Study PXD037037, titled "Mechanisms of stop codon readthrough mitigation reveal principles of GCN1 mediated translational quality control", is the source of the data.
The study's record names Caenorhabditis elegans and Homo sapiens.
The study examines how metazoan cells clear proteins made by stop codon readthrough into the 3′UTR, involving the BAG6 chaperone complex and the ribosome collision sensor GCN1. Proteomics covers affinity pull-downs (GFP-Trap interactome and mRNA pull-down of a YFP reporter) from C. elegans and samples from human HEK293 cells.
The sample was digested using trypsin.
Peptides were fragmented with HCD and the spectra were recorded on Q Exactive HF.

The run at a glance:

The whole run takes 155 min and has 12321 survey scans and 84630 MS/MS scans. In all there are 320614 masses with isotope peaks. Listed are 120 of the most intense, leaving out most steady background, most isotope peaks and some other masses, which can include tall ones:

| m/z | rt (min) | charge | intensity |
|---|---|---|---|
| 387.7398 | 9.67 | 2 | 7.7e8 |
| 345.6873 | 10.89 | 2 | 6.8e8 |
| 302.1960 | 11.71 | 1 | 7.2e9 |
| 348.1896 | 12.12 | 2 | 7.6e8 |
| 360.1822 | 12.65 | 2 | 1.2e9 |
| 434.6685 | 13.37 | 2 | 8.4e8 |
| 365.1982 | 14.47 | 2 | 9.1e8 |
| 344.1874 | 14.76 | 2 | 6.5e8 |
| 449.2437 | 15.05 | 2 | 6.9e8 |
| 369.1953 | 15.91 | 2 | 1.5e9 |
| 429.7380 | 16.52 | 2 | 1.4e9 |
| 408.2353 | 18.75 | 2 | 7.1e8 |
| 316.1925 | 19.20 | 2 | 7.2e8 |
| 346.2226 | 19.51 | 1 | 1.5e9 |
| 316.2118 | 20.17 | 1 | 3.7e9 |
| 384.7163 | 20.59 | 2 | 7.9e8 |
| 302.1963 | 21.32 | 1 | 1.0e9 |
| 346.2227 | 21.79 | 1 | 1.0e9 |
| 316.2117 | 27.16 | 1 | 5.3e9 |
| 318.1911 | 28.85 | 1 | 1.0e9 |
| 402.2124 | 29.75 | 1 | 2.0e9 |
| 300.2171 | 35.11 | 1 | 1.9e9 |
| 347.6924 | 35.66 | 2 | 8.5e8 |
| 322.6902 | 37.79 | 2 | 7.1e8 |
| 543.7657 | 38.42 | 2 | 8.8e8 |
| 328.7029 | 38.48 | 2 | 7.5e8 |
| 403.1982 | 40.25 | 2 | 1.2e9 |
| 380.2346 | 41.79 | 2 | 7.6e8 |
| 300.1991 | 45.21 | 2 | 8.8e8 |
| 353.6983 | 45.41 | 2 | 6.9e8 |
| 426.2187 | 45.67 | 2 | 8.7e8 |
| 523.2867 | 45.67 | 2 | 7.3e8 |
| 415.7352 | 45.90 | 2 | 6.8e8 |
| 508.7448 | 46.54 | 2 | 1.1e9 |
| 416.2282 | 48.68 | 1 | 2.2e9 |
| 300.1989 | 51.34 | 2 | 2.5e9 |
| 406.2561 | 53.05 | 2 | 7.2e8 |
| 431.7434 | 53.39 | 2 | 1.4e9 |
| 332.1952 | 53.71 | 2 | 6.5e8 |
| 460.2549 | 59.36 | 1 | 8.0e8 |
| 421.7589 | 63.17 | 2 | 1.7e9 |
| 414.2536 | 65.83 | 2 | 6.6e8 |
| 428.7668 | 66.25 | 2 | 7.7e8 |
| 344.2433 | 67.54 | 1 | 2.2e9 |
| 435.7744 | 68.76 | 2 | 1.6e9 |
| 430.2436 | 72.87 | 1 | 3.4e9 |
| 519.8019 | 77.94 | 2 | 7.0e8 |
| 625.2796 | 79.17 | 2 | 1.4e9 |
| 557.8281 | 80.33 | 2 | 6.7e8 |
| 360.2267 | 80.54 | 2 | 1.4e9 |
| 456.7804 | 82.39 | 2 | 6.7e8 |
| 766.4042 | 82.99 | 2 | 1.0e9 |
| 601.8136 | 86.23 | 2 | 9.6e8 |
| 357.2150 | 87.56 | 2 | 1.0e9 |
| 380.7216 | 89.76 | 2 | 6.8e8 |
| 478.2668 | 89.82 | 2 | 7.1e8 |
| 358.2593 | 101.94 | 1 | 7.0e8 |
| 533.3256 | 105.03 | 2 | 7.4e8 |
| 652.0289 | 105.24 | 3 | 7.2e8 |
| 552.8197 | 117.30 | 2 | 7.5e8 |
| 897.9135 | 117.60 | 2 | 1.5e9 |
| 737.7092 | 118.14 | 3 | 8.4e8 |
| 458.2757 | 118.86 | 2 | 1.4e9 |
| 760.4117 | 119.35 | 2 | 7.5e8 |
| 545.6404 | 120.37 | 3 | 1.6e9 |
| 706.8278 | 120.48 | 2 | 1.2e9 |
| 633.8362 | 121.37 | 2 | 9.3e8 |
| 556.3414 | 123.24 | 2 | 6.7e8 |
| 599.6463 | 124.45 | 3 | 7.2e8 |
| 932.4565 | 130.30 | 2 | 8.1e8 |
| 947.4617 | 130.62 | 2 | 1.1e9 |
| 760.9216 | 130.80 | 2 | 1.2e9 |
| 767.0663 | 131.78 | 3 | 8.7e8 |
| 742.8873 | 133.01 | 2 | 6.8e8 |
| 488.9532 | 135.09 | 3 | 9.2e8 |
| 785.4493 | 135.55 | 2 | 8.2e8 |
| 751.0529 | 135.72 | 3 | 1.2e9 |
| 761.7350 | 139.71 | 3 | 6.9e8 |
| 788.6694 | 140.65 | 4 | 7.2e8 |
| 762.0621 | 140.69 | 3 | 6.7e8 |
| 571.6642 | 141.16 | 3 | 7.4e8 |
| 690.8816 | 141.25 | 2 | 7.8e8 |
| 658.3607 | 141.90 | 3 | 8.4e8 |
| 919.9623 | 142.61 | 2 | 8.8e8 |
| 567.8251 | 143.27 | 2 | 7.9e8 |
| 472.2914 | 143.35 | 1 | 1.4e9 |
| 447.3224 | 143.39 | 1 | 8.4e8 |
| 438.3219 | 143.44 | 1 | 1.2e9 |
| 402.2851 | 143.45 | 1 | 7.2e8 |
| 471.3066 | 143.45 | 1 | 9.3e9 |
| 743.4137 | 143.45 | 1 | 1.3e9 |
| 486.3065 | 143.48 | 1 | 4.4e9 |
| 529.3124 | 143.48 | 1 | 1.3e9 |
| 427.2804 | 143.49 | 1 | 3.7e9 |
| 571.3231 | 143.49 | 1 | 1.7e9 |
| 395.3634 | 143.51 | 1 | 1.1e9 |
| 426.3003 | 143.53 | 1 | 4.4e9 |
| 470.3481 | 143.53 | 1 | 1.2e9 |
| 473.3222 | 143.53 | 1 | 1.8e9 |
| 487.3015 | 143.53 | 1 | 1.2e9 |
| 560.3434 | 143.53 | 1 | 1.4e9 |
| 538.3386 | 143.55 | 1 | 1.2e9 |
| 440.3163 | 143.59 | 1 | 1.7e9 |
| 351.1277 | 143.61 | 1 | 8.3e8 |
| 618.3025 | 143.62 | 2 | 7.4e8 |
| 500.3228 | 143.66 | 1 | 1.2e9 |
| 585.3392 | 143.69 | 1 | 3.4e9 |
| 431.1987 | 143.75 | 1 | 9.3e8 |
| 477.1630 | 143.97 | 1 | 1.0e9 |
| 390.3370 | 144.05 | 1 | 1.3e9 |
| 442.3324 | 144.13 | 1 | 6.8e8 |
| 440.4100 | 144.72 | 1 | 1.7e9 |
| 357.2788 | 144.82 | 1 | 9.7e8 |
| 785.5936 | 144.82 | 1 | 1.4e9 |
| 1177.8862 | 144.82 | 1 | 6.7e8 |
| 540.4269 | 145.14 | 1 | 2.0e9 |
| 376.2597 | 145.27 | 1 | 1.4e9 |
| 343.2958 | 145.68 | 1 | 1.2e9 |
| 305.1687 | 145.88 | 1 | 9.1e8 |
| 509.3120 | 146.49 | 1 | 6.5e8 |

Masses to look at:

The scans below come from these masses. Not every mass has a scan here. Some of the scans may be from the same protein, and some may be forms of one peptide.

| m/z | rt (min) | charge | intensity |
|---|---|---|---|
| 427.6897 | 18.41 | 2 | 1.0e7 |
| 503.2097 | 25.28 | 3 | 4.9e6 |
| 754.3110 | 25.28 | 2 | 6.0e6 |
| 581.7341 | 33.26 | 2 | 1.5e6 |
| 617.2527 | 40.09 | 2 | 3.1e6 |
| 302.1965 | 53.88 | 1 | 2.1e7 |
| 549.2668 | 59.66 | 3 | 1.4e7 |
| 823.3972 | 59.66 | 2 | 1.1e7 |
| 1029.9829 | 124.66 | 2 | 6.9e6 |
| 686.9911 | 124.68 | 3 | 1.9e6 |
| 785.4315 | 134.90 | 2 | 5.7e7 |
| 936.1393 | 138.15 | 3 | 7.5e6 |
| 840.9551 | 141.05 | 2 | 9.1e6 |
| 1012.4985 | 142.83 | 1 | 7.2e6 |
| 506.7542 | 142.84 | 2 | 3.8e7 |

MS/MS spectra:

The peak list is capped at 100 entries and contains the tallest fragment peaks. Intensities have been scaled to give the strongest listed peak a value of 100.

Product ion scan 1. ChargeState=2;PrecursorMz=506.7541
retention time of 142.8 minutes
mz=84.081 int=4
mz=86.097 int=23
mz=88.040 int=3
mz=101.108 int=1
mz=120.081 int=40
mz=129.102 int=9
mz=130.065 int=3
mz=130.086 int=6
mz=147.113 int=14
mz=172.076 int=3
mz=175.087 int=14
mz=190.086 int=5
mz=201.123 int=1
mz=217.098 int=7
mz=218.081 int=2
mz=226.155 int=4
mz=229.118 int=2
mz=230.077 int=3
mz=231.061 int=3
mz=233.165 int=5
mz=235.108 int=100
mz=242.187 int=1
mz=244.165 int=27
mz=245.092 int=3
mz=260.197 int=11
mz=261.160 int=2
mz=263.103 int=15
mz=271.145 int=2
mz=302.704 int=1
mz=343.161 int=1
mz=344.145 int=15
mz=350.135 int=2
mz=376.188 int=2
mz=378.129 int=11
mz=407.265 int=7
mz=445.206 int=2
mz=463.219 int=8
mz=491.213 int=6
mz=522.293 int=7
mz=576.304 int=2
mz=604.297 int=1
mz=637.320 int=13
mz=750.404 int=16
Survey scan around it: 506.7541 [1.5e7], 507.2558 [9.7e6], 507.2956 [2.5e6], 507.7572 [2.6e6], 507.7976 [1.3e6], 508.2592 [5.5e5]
Candidates, best first:
1. DFLDDFLK, secure
Peak annotations: 84.081: K-NH3 immonium, 86.097: L/I immonium, 88.040: a1, 101.108: K immonium, 120.081: F immonium, 129.102: y1-H2O, 130.086: y1-NH3, 147.113: y1, 201.123: internal-LD-CO, 229.118: internal-LD, 231.061: internal-DD, 233.165: internal-FL-CO, 235.108: a2, 242.187: y2-H2O, 245.092: b2-H2O, 260.197: y2, 261.160: internal-FL, 263.103: b2, 344.145: internal-LDD, 376.188: b3, 378.129: internal-DDF, 407.265: y3, 463.219: a4, 491.213: b4, 522.293: y4, 637.320: y5, 750.404: y6

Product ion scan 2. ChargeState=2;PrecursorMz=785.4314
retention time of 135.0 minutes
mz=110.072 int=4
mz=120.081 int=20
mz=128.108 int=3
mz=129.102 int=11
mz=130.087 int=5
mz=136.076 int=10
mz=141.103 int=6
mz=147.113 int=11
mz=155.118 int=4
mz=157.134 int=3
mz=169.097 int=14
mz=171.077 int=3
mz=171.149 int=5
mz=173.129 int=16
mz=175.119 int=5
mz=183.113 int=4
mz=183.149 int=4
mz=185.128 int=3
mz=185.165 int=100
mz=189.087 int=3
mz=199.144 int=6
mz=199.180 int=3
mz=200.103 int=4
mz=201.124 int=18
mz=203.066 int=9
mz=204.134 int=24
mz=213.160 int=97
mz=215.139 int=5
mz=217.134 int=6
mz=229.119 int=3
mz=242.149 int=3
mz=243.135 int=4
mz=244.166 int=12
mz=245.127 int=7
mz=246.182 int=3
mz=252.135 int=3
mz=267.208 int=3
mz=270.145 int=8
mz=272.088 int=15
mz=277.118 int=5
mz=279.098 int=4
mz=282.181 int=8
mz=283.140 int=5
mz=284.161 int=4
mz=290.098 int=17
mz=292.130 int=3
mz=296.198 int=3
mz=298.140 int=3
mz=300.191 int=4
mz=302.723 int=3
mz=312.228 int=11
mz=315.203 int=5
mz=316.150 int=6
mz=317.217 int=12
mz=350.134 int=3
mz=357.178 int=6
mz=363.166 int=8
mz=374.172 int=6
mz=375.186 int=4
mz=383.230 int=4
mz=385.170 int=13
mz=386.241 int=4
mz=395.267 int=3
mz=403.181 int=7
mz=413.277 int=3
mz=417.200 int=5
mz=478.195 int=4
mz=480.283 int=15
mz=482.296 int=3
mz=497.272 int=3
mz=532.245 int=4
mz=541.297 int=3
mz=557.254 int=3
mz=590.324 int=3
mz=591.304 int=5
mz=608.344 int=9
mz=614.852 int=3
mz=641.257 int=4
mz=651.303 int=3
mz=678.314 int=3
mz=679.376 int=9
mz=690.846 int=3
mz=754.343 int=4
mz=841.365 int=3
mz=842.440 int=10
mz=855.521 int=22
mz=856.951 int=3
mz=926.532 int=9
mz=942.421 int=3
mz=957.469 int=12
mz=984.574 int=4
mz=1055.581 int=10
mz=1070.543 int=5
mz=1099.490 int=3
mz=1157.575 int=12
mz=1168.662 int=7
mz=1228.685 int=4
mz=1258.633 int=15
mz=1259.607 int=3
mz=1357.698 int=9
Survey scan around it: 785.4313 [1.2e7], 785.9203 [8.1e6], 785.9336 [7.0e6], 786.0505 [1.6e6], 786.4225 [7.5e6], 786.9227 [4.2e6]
Candidates, best first:
1. IVVTSLDYAQYIGK, secure
Peak annotations: 129.102: y1-H2O, 130.087: y1-NH3, 136.076: Y immonium, 147.113: y1, 171.077: internal-TS-H2O, 171.149: internal-VV-CO, 173.129: internal-VT-CO, 183.113: internal-VT-H2O, 185.165: a2, 189.087: internal-TS, 199.144: internal-VV, 200.103: internal-AQ, 201.124: internal-VT, 204.134: y2, 213.160: b2, 229.119: internal-LD, 279.098: internal-DY, 292.130: internal-QY, 298.140: internal-SLD-H2O, 300.191: y3-NH3, 312.228: b3, 316.150: internal-SLD, 317.217: y3, 350.134: internal-DYA, 363.166: internal-YAQ, 395.267: b4-H2O, 413.277: b4, 417.200: internal-TSLD, 478.195: internal-DYAQ, 480.283: y4, 482.296: b5-H2O, 608.344: y5, 679.376: y6, 842.440: y7, 957.469: y8, 1070.543: y9, 1157.575: y10, 1258.633: y11, 1357.698: y12

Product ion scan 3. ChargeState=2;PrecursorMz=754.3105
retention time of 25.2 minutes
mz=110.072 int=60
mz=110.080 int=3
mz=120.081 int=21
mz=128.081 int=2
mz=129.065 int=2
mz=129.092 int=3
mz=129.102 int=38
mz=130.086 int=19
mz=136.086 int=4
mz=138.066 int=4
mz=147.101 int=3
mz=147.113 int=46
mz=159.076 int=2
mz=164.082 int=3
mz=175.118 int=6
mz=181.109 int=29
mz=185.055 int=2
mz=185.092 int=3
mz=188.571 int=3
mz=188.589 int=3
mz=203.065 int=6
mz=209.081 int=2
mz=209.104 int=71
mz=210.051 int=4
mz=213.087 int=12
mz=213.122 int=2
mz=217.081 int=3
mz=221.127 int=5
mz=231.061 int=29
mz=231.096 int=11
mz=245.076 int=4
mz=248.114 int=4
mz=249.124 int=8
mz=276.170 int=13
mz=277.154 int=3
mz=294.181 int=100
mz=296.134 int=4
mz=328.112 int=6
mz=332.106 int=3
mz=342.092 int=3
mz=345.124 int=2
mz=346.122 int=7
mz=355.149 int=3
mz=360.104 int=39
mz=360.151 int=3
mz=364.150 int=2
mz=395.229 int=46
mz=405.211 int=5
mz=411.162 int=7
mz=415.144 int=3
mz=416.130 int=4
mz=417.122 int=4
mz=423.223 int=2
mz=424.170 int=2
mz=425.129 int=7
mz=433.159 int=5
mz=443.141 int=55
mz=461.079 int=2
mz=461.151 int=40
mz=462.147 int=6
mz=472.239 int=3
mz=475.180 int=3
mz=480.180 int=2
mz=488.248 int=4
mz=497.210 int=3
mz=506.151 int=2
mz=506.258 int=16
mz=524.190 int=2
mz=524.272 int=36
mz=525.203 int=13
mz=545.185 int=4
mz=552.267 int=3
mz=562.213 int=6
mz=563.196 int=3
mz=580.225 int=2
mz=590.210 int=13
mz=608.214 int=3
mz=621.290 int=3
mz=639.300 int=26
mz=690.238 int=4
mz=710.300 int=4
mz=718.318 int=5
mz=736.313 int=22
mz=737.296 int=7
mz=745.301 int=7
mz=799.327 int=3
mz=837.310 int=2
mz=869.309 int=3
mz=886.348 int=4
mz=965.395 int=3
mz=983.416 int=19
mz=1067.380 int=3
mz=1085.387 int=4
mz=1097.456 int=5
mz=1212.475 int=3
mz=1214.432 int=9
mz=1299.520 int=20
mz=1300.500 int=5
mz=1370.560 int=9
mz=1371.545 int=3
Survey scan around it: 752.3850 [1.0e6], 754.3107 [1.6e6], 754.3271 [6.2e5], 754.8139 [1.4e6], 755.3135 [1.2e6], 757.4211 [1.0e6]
Candidates, best first:
1. HASDNPSC(cam)SEEFK, secure
Peak annotations: 110.072: H immonium, 120.081: F immonium, 129.102: y1-H2O, 130.086: y1-NH3, 147.113: y1, 159.076: internal-AS, 181.109: a2, 185.055: internal-SD-H2O, 185.092: internal-PS, 203.065: internal-SD, 209.104: b2, 217.081: internal-SE, 276.170: y2-H2O, 277.154: y2-NH3, 294.181: y2, 296.134: b3, 328.112: internal-SEE-H2O, 345.124: internal-PSC(cam), 346.122: internal-SEE, 355.149: b7²⁺, 405.211: y3-H2O, 411.162: b4, 423.223: y3, 497.210: a5, 506.151: internal-C(cam)SEE, 525.203: b5, 552.267: y4, 621.290: y5-H2O, 639.300: y5, 690.238: internal-PSC(cam)SEE, 745.301: precursor-H2O²⁺, 799.327: y6, 869.309: b8, 886.348: y7, 965.395: y8-H2O, 983.416: y8, 1067.380: b10-H2O, 1085.387: b10, 1097.456: y9, 1212.475: y10, 1214.432: b11, 1299.520: y11, 1370.560: y12

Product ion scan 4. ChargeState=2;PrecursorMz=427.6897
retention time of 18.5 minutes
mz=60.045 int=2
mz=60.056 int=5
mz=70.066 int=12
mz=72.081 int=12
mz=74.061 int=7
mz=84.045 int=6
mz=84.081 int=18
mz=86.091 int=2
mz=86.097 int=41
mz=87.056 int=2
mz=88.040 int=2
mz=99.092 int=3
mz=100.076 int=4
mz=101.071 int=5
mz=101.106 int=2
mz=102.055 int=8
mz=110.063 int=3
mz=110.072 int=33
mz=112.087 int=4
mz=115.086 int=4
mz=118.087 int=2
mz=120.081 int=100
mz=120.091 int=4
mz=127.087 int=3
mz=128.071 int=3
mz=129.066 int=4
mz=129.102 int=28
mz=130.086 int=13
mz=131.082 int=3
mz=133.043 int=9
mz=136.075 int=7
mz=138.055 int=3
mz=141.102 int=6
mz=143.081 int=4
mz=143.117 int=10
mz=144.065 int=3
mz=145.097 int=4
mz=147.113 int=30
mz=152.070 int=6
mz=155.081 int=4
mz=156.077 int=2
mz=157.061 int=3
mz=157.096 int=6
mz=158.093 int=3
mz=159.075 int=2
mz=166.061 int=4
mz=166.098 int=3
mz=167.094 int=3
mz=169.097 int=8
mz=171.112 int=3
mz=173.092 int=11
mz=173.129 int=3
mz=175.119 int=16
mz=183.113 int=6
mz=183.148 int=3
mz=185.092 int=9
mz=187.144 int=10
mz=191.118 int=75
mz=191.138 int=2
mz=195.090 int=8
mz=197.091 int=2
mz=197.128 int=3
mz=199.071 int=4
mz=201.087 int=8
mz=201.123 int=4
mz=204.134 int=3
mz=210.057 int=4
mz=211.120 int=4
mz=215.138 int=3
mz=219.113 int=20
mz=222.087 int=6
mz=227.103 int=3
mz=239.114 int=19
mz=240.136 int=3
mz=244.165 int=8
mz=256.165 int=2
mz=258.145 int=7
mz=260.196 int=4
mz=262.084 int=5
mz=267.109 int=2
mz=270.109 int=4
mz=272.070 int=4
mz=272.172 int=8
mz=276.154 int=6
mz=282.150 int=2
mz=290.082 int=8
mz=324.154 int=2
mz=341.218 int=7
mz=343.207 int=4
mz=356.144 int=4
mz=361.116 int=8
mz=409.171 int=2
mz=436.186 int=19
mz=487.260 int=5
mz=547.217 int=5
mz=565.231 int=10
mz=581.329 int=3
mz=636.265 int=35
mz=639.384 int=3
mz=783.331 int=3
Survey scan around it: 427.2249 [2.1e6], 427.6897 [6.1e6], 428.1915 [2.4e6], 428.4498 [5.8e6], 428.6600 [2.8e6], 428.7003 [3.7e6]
Candidates, best first:
1. AFAEC(cam)EK, secure
Peak annotations: 84.045: E-H2O immonium, 84.081: K-NH3 immonium, 101.106: K immonium, 102.055: E immonium, 120.081: F immonium, 129.102: y1-H2O, 130.086: y1-NH3, 133.043: C(cam) immonium, 147.113: y1, 191.118: a2, 219.113: b2, 258.145: y2-H2O, 276.154: y2, 361.116: internal-AEC(cam), 436.186: y3, 547.217: y4-H2O, 565.231: y4, 636.265: y5, 783.331: y6

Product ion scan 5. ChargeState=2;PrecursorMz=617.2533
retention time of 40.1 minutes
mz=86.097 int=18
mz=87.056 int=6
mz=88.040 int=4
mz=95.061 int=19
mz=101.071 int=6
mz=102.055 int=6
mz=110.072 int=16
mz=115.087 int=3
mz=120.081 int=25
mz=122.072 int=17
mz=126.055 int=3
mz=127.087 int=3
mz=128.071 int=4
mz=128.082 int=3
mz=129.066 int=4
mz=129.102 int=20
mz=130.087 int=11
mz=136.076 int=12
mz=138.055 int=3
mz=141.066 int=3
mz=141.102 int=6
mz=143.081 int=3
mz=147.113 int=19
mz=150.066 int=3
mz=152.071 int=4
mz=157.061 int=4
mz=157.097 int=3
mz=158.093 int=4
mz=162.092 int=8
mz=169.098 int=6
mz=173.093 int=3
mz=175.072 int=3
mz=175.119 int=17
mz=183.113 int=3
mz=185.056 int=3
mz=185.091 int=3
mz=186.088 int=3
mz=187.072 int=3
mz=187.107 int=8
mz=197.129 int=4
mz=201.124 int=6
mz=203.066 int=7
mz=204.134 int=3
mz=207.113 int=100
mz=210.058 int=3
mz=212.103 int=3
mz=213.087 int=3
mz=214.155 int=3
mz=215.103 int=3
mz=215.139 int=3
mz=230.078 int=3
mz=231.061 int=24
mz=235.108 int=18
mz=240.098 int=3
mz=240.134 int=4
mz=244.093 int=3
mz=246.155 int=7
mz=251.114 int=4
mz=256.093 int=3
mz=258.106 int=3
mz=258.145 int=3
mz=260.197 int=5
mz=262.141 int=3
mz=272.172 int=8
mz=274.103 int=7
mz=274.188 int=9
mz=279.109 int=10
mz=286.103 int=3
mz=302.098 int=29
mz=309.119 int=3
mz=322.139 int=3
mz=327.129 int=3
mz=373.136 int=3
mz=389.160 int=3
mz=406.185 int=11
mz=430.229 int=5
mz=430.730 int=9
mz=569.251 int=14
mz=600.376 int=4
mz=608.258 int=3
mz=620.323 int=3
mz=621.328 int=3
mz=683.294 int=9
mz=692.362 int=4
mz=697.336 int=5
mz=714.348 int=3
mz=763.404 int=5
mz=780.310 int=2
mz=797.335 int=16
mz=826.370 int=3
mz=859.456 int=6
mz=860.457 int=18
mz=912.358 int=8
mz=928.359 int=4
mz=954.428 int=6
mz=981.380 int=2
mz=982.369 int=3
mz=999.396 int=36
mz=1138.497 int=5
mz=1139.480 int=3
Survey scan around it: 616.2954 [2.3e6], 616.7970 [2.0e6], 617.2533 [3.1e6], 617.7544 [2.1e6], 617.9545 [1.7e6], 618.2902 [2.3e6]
Candidates, best first:
1. SFSDNNYC(cam)RA, secure
Peak annotations: 87.056: N immonium, 88.040: D immonium, 120.081: F immonium, 136.076: Y immonium, 207.113: a2, 235.108: b2, 246.155: y2, 322.139: b3, 389.160: y3-NH3, 406.185: y3, 569.251: y4, 683.294: y5, 780.310: y6-NH3, 797.335: y6, 912.358: y7, 981.380: y8-H2O, 982.369: y8-NH3, 999.396: y8

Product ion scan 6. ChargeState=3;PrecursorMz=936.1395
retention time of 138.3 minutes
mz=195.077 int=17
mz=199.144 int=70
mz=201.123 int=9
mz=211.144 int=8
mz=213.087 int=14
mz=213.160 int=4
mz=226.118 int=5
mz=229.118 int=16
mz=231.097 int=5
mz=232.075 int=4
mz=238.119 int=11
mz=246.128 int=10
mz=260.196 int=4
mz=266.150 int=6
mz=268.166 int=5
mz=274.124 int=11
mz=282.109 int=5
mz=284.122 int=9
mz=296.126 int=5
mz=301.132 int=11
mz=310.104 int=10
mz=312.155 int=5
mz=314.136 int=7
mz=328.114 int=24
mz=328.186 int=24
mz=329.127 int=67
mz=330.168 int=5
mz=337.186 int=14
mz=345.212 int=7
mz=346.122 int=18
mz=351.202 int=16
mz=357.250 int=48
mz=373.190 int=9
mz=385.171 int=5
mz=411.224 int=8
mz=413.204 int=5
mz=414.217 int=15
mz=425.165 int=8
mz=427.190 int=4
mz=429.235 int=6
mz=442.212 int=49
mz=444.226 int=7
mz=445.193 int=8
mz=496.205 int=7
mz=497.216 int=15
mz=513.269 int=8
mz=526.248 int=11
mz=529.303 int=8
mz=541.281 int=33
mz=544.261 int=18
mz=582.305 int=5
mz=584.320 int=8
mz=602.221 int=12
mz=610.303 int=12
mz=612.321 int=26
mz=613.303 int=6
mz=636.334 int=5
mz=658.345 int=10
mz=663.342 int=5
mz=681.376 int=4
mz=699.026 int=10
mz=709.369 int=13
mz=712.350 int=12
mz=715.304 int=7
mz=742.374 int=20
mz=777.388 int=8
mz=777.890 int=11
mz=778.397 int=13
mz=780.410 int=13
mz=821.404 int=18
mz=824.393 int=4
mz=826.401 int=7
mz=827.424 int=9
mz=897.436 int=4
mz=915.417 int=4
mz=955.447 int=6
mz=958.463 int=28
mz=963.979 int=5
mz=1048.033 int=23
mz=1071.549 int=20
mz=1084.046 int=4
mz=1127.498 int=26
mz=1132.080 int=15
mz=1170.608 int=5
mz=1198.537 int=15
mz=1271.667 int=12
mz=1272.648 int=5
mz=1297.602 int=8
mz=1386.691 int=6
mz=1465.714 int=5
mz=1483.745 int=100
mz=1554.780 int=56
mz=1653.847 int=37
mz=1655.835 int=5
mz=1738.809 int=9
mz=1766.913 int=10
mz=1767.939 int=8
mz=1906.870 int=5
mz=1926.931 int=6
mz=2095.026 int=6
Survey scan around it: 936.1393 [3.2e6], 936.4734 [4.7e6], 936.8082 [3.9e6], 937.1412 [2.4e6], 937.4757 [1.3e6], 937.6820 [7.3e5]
Candidates, best first:
1. VVETDPAPAC(cam)IVAPDTVIHYEGDPIK, secure
Peak annotations: 199.144: b2, 201.123: internal-TV, 211.144: internal-PI, 213.087: internal-DP, 213.160: internal-IV, 229.118: internal-VE, 231.097: internal-ET, 232.075: internal-AC(cam), 246.128: internal-C(cam)I-CO, 260.196: y2, 266.150: internal-PAP, 268.166: internal-VAP, 274.124: internal-C(cam)I, 284.122: internal-DPA, 296.126: internal-TDP-H2O, 301.132: internal-HY, 312.155: internal-VET-H2O, 314.136: internal-TDP, 328.114: internal-ETD-H2O, 328.186: b3, 329.127: internal-PAC(cam), 330.168: internal-VET, 337.186: internal-PAPA, 346.122: internal-ETD, 357.250: y3, 373.190: internal-C(cam)IV, 385.171: internal-TDPA, 411.224: b4-H2O, 413.204: internal-PDTV, 414.217: internal-IHY, 429.235: b4, 442.212: internal-PAC(cam)I, 444.226: internal-AC(cam)IV, 445.193: internal-VETD, 497.216: internal-PAPAC(cam), 526.248: b5-H2O, 529.303: y5, 541.281: internal-PAC(cam)IV, 544.261: b5, 610.303: internal-PAPAC(cam)I, 612.321: internal-PAC(cam)IVA, 636.334: y11²⁺, 658.345: y6, 663.342: internal-PDTVIH, 712.350: b7, 742.374: y13²⁺, 777.890: y14²⁺, 778.397: y14²⁺ 13C, 821.404: y7, 827.424: y15²⁺, 958.463: y8, 963.979: y17²⁺, 1048.033: y19²⁺, 1071.549: y9, 1132.080: y21²⁺, 1170.608: y10, 1271.667: y11, 1386.691: y12, 1465.714: y13-H2O, 1483.745: y13, 1554.780: y14, 1653.847: y15, 1766.913: y16, 2095.026: y19

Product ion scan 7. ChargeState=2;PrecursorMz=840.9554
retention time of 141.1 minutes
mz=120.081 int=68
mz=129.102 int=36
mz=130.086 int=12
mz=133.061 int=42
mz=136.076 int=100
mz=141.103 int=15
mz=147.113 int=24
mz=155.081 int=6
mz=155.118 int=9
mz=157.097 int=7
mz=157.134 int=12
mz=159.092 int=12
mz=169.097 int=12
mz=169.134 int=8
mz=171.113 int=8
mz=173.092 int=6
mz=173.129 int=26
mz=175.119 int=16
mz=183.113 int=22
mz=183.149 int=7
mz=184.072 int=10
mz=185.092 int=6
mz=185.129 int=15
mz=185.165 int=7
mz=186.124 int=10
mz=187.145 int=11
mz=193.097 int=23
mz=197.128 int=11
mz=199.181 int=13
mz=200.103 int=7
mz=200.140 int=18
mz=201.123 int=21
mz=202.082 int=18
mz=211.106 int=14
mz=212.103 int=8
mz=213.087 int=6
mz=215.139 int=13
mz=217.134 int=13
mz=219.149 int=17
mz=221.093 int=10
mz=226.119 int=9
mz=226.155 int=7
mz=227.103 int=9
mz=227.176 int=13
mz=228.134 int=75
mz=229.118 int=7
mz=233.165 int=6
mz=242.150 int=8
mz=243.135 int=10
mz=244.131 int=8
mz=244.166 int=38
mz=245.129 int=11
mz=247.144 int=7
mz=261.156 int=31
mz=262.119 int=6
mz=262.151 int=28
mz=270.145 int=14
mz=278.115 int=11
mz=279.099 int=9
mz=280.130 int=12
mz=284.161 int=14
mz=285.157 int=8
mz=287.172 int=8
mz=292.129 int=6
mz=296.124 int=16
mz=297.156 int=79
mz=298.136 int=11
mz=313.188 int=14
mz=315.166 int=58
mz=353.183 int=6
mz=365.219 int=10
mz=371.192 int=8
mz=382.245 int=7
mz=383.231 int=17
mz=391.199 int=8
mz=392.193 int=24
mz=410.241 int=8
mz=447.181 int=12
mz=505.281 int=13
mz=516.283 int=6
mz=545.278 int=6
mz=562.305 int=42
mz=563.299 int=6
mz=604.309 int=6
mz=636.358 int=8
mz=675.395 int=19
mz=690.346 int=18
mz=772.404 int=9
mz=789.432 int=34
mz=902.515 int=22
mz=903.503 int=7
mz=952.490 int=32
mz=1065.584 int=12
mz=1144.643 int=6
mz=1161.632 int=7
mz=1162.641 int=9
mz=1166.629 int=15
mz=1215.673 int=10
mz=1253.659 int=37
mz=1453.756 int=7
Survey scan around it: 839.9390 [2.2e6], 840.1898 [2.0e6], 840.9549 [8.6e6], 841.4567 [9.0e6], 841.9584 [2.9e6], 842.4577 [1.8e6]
Candidates, best first:
1. LNSISTLYNIGLMNK, secure
Peak annotations: 129.102: y1-H2O, 130.086: y1-NH3, 136.076: Y immonium, 147.113: y1, 171.113: internal-IG, 173.129: internal-SI-CO, 183.113: internal-SI-H2O, 184.072: internal-NS-H2O, 187.145: internal-TL-CO, 197.128: internal-TL-H2O, 200.140: a2, 201.123: internal-SI, 202.082: internal-NS, 211.106: b2-NH3, 215.139: internal-TL, 228.134: b2, 244.131: y2-NH3, 261.156: y2, 278.115: internal-YN, 285.157: internal-NIG, 287.172: a3, 297.156: b3-H2O, 298.136: b3-NH3, 315.166: b3, 391.199: internal-LYN, 392.193: y3, 410.241: b4-H2O, 505.281: y4, 545.278: y5-NH3, 562.305: y5, 675.395: y6, 772.404: y7-NH3, 789.432: y7, 952.490: y8, 1065.584: y9, 1166.629: y10, 1253.659: y11, 1453.756: y13

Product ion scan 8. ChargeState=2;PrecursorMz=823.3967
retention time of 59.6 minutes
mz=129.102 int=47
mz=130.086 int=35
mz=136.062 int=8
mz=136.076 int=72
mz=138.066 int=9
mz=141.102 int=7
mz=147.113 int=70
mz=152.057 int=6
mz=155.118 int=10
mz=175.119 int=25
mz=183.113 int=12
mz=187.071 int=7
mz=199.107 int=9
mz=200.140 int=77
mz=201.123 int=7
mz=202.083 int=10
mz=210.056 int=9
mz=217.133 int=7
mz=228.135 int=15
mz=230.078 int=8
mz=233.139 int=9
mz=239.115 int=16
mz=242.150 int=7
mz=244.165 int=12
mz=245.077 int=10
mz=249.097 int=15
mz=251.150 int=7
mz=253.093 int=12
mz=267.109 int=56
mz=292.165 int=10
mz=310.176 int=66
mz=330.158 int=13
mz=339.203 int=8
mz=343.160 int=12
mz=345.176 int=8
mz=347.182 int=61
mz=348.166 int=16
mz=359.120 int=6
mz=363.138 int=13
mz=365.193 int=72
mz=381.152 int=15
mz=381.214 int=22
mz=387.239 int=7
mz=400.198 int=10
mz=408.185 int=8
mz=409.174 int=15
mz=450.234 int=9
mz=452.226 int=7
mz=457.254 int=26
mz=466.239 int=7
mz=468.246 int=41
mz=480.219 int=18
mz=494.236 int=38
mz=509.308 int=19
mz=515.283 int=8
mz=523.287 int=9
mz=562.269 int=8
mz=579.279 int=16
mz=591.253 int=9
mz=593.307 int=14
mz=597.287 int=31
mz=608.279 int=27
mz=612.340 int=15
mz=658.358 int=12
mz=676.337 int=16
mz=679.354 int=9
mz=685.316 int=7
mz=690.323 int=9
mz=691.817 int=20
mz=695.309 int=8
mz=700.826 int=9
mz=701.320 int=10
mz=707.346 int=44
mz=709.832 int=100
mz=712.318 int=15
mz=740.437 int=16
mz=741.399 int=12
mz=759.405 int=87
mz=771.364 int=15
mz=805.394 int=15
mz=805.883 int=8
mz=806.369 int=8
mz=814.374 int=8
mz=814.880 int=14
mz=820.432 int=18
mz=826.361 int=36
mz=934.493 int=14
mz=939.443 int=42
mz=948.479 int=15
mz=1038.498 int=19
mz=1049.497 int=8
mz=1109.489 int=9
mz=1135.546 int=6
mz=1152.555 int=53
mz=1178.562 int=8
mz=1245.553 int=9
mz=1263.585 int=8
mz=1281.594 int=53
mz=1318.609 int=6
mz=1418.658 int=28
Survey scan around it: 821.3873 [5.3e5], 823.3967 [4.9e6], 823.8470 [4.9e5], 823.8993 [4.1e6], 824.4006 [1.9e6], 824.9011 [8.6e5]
Candidates, best first:
1. NIHENVLNDESAYK, secure
Peak annotations: 129.102: y1-H2O, 130.086: y1-NH3, 136.076: Y immonium, 147.113: y1, 200.140: a2, 202.083: internal-ND-CO, 228.135: b2, 230.078: internal-ND, 239.115: internal-HE-CO, 245.077: internal-DE, 249.097: internal-HE-H2O, 251.150: internal-IH, 267.109: internal-HE, 292.165: y2-H2O, 310.176: y2, 343.160: internal-ENV, 347.182: b3-H2O, 348.166: b3-NH3, 359.120: internal-NDE, 363.138: internal-HEN-H2O, 365.193: b3, 381.152: internal-HEN, 381.214: y3, 450.234: y4-H2O, 466.239: a4, 468.246: y4, 480.219: internal-HENV, 494.236: b4, 579.279: y5-H2O, 591.253: b5-NH3, 597.287: y5, 608.279: b5, 679.354: a6, 690.323: b6-NH3, 700.826: y12-H2O²⁺, 701.320: y12-NH3²⁺, 707.346: b6, 709.832: y12²⁺, 712.318: y6, 814.880: precursor-NH3²⁺, 820.432: b7, 826.361: y7, 939.443: y8, 1049.497: b9, 1152.555: y10, 1263.585: y11-H2O, 1281.594: y11, 1318.609: b12-H2O, 1418.658: y12
Another precursor seems to contribute: VYHDC(cam)DDGIIPGQR, 2+, precursor 822.88. Ions: 175.119: y1, 400.198: b3, 457.254: y4, 740.437: y7, 1245.553: y11

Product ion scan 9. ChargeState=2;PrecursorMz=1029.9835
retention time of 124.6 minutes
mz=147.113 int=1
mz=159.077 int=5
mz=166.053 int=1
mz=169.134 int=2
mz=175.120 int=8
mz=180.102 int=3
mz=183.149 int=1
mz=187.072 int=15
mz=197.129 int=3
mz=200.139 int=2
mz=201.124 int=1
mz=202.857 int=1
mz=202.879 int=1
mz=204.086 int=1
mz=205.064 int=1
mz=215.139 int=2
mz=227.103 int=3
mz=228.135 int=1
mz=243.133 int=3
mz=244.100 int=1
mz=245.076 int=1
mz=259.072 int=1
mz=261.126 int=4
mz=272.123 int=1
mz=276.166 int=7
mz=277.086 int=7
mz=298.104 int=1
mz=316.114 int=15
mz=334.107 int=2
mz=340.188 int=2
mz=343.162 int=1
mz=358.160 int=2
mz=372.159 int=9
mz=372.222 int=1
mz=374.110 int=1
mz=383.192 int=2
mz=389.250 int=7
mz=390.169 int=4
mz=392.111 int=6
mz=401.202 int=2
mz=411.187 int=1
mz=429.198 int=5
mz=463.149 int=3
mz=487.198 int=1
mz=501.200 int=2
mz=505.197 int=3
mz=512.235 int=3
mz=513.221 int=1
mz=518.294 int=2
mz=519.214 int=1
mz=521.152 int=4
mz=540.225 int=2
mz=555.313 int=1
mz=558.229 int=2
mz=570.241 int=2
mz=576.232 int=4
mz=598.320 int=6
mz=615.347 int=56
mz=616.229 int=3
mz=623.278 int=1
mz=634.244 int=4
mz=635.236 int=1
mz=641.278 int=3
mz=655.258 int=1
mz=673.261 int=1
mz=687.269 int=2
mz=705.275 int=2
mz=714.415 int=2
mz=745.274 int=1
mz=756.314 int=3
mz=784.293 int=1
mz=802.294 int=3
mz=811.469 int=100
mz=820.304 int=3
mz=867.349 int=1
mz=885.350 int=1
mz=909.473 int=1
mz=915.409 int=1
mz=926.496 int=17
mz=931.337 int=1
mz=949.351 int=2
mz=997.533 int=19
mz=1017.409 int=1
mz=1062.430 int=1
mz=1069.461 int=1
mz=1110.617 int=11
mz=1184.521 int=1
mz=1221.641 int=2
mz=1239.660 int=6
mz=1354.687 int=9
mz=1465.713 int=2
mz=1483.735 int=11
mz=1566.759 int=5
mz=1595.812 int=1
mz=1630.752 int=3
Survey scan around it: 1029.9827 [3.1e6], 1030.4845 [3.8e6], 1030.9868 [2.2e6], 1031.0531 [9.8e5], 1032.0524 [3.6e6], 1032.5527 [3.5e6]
Candidates, best first:
1. GEELM(ox)EDELADPVPEITR, secure
Peak annotations: 159.077: a2, 169.134: internal-PV-CO, 175.120: y1, 187.072: b2, 197.129: internal-PV, 215.139: internal-IT, 227.103: internal-PE, 243.133: internal-EL, 245.076: internal-ED, 261.126: internal-LM(ox), 276.166: y2, 277.086: internal-M(ox)E, 298.104: b3-H2O, 316.114: b3, 340.188: internal-PEI, 358.160: internal-DEL, 372.159: internal-ELM(ox)-H2O, 372.222: y3-NH3, 383.192: internal-ADPV, 389.250: y3, 390.169: internal-ELM(ox), 392.111: internal-M(ox)ED, 401.202: a4, 411.187: b4-H2O, 429.198: b4, 505.197: internal-LM(ox)ED, 512.235: b5-CH4SO, 518.294: y4, 519.214: internal-EELM(ox), 521.152: internal-M(ox)EDE, 558.229: b5-H2O, 576.232: b5, 598.320: y5-NH3, 615.347: y5, 641.278: b6-CH4SO, 687.269: b6-H2O, 705.275: b6, 714.415: y6, 802.294: b7-H2O, 811.469: y7, 820.304: b7, 885.350: b8-CH4SO, 909.473: y8-NH3, 926.496: y8, 931.337: b8-H2O, 949.351: b8, 997.533: y9, 1062.430: b9, 1110.617: y10, 1221.641: y11-H2O, 1239.660: y11, 1354.687: y12, 1465.713: y13-H2O, 1483.735: y13, 1566.759: y14-CH4SO, 1630.752: y14

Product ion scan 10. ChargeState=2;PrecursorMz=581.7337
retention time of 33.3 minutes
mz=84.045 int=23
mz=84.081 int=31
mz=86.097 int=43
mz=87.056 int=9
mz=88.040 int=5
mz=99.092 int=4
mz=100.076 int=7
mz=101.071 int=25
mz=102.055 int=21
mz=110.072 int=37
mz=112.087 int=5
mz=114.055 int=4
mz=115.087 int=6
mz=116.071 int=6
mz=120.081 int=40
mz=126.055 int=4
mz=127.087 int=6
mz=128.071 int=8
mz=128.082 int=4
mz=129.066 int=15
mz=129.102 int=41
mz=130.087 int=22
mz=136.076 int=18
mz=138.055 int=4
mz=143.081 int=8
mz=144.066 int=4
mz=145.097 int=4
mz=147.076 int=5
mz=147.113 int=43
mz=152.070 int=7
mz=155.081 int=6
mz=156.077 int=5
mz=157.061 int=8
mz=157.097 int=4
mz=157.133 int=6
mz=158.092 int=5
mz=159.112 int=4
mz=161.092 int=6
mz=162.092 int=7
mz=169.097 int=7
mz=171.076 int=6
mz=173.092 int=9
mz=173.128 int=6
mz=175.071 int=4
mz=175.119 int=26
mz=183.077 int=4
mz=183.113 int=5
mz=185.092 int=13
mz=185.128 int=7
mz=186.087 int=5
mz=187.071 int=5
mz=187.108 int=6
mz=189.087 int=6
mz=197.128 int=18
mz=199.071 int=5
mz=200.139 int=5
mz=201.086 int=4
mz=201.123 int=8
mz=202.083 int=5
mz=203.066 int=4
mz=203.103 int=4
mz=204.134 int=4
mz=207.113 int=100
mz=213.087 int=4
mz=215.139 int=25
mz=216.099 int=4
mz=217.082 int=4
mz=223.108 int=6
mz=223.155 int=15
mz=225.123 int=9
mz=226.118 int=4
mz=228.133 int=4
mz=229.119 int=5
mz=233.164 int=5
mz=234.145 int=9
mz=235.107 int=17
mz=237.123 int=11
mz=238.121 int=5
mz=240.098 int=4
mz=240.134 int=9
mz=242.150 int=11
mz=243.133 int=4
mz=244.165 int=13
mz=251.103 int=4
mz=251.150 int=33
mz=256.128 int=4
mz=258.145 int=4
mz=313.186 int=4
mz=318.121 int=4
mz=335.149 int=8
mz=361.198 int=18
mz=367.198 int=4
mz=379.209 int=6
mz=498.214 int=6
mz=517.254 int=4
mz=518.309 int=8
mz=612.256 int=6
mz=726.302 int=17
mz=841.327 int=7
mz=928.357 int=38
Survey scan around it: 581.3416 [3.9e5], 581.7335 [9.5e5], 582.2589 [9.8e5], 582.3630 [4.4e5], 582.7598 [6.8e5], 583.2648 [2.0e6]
Compared with scan 5, the neutral mass is about 71.04 Da lighter. The peaks in common include scan 5's b2. Moved by the same mass: scan 5's y2 to 175.119 (y1 here), y3 to 335.149 (y2 here), y4 to 498.214 (y3 here), y5 to 612.256 (y4 here), y6 to 726.302 (y5 here).
Candidates, best first:
1. SFSDNNYC(cam)R, secure
Peak annotations: 87.056: N immonium, 88.040: D immonium, 112.087: R-NH3 immonium, 120.081: F immonium, 136.076: Y immonium, 158.092: y1-NH3, 175.119: y1, 207.113: a2, 235.107: b2, 318.121: y2-NH3, 335.149: y2, 498.214: y3, 612.256: y4, 726.302: y5, 841.327: y6, 928.357: y7

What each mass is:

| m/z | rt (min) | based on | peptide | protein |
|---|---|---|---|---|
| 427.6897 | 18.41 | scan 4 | AFAEC(cam)EK | cdc-48.2 |
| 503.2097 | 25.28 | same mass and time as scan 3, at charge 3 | HASDNPSC(cam)SEEFK | DUF19 domain-containing protein (O17891) |
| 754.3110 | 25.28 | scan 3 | HASDNPSC(cam)SEEFK | DUF19 domain-containing protein (O17891) |
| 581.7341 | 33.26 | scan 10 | SFSDNNYC(cam)R | DUF19 domain-containing protein (O17891) |
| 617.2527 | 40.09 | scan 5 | SFSDNNYC(cam)RA | DUF19 domain-containing protein (O17891) |
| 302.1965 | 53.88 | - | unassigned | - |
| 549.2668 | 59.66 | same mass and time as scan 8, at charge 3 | NIHENVLNDESAYK | DUF19 domain-containing protein (O17891) |
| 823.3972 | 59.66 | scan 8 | NIHENVLNDESAYK | DUF19 domain-containing protein (O17891) |
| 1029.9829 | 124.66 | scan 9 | GEELM(ox)EDELADPVPEITR | cdc-48.2 |
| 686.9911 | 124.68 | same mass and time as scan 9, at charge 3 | GEELM(ox)EDELADPVPEITR | cdc-48.2 |
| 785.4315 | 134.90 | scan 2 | IVVTSLDYAQYIGK | DUF19 domain-containing protein (O17891) |
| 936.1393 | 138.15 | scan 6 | VVETDPAPAC(cam)IVAPDTVIHYEGDPIK | cdc-48.2 |
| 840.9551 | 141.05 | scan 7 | LNSISTLYNIGLMNK | DUF19 domain-containing protein (O17891) |
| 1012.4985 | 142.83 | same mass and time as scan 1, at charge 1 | DFLDDFLK | DUF19 domain-containing protein (O17891) |
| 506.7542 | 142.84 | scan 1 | DFLDDFLK | DUF19 domain-containing protein (O17891) |

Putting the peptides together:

- Scans 1, 2, 3, 5, 7, 8 and 10: 7 peptides of DUF19 domain-containing protein (CELE_F55B11.2, O17891). These scans cover residues 20-40, 60-74, 100-113, 144-157 and 211-220 of its 220 residues.
- Scans 4, 6 and 9: 3 peptides of Transitional endoplasmic reticulum ATPase homolog 2 (cdc-48.2, P54812). These scans cover residues 170-195, 294-300 and 725-742 of its 810 residues.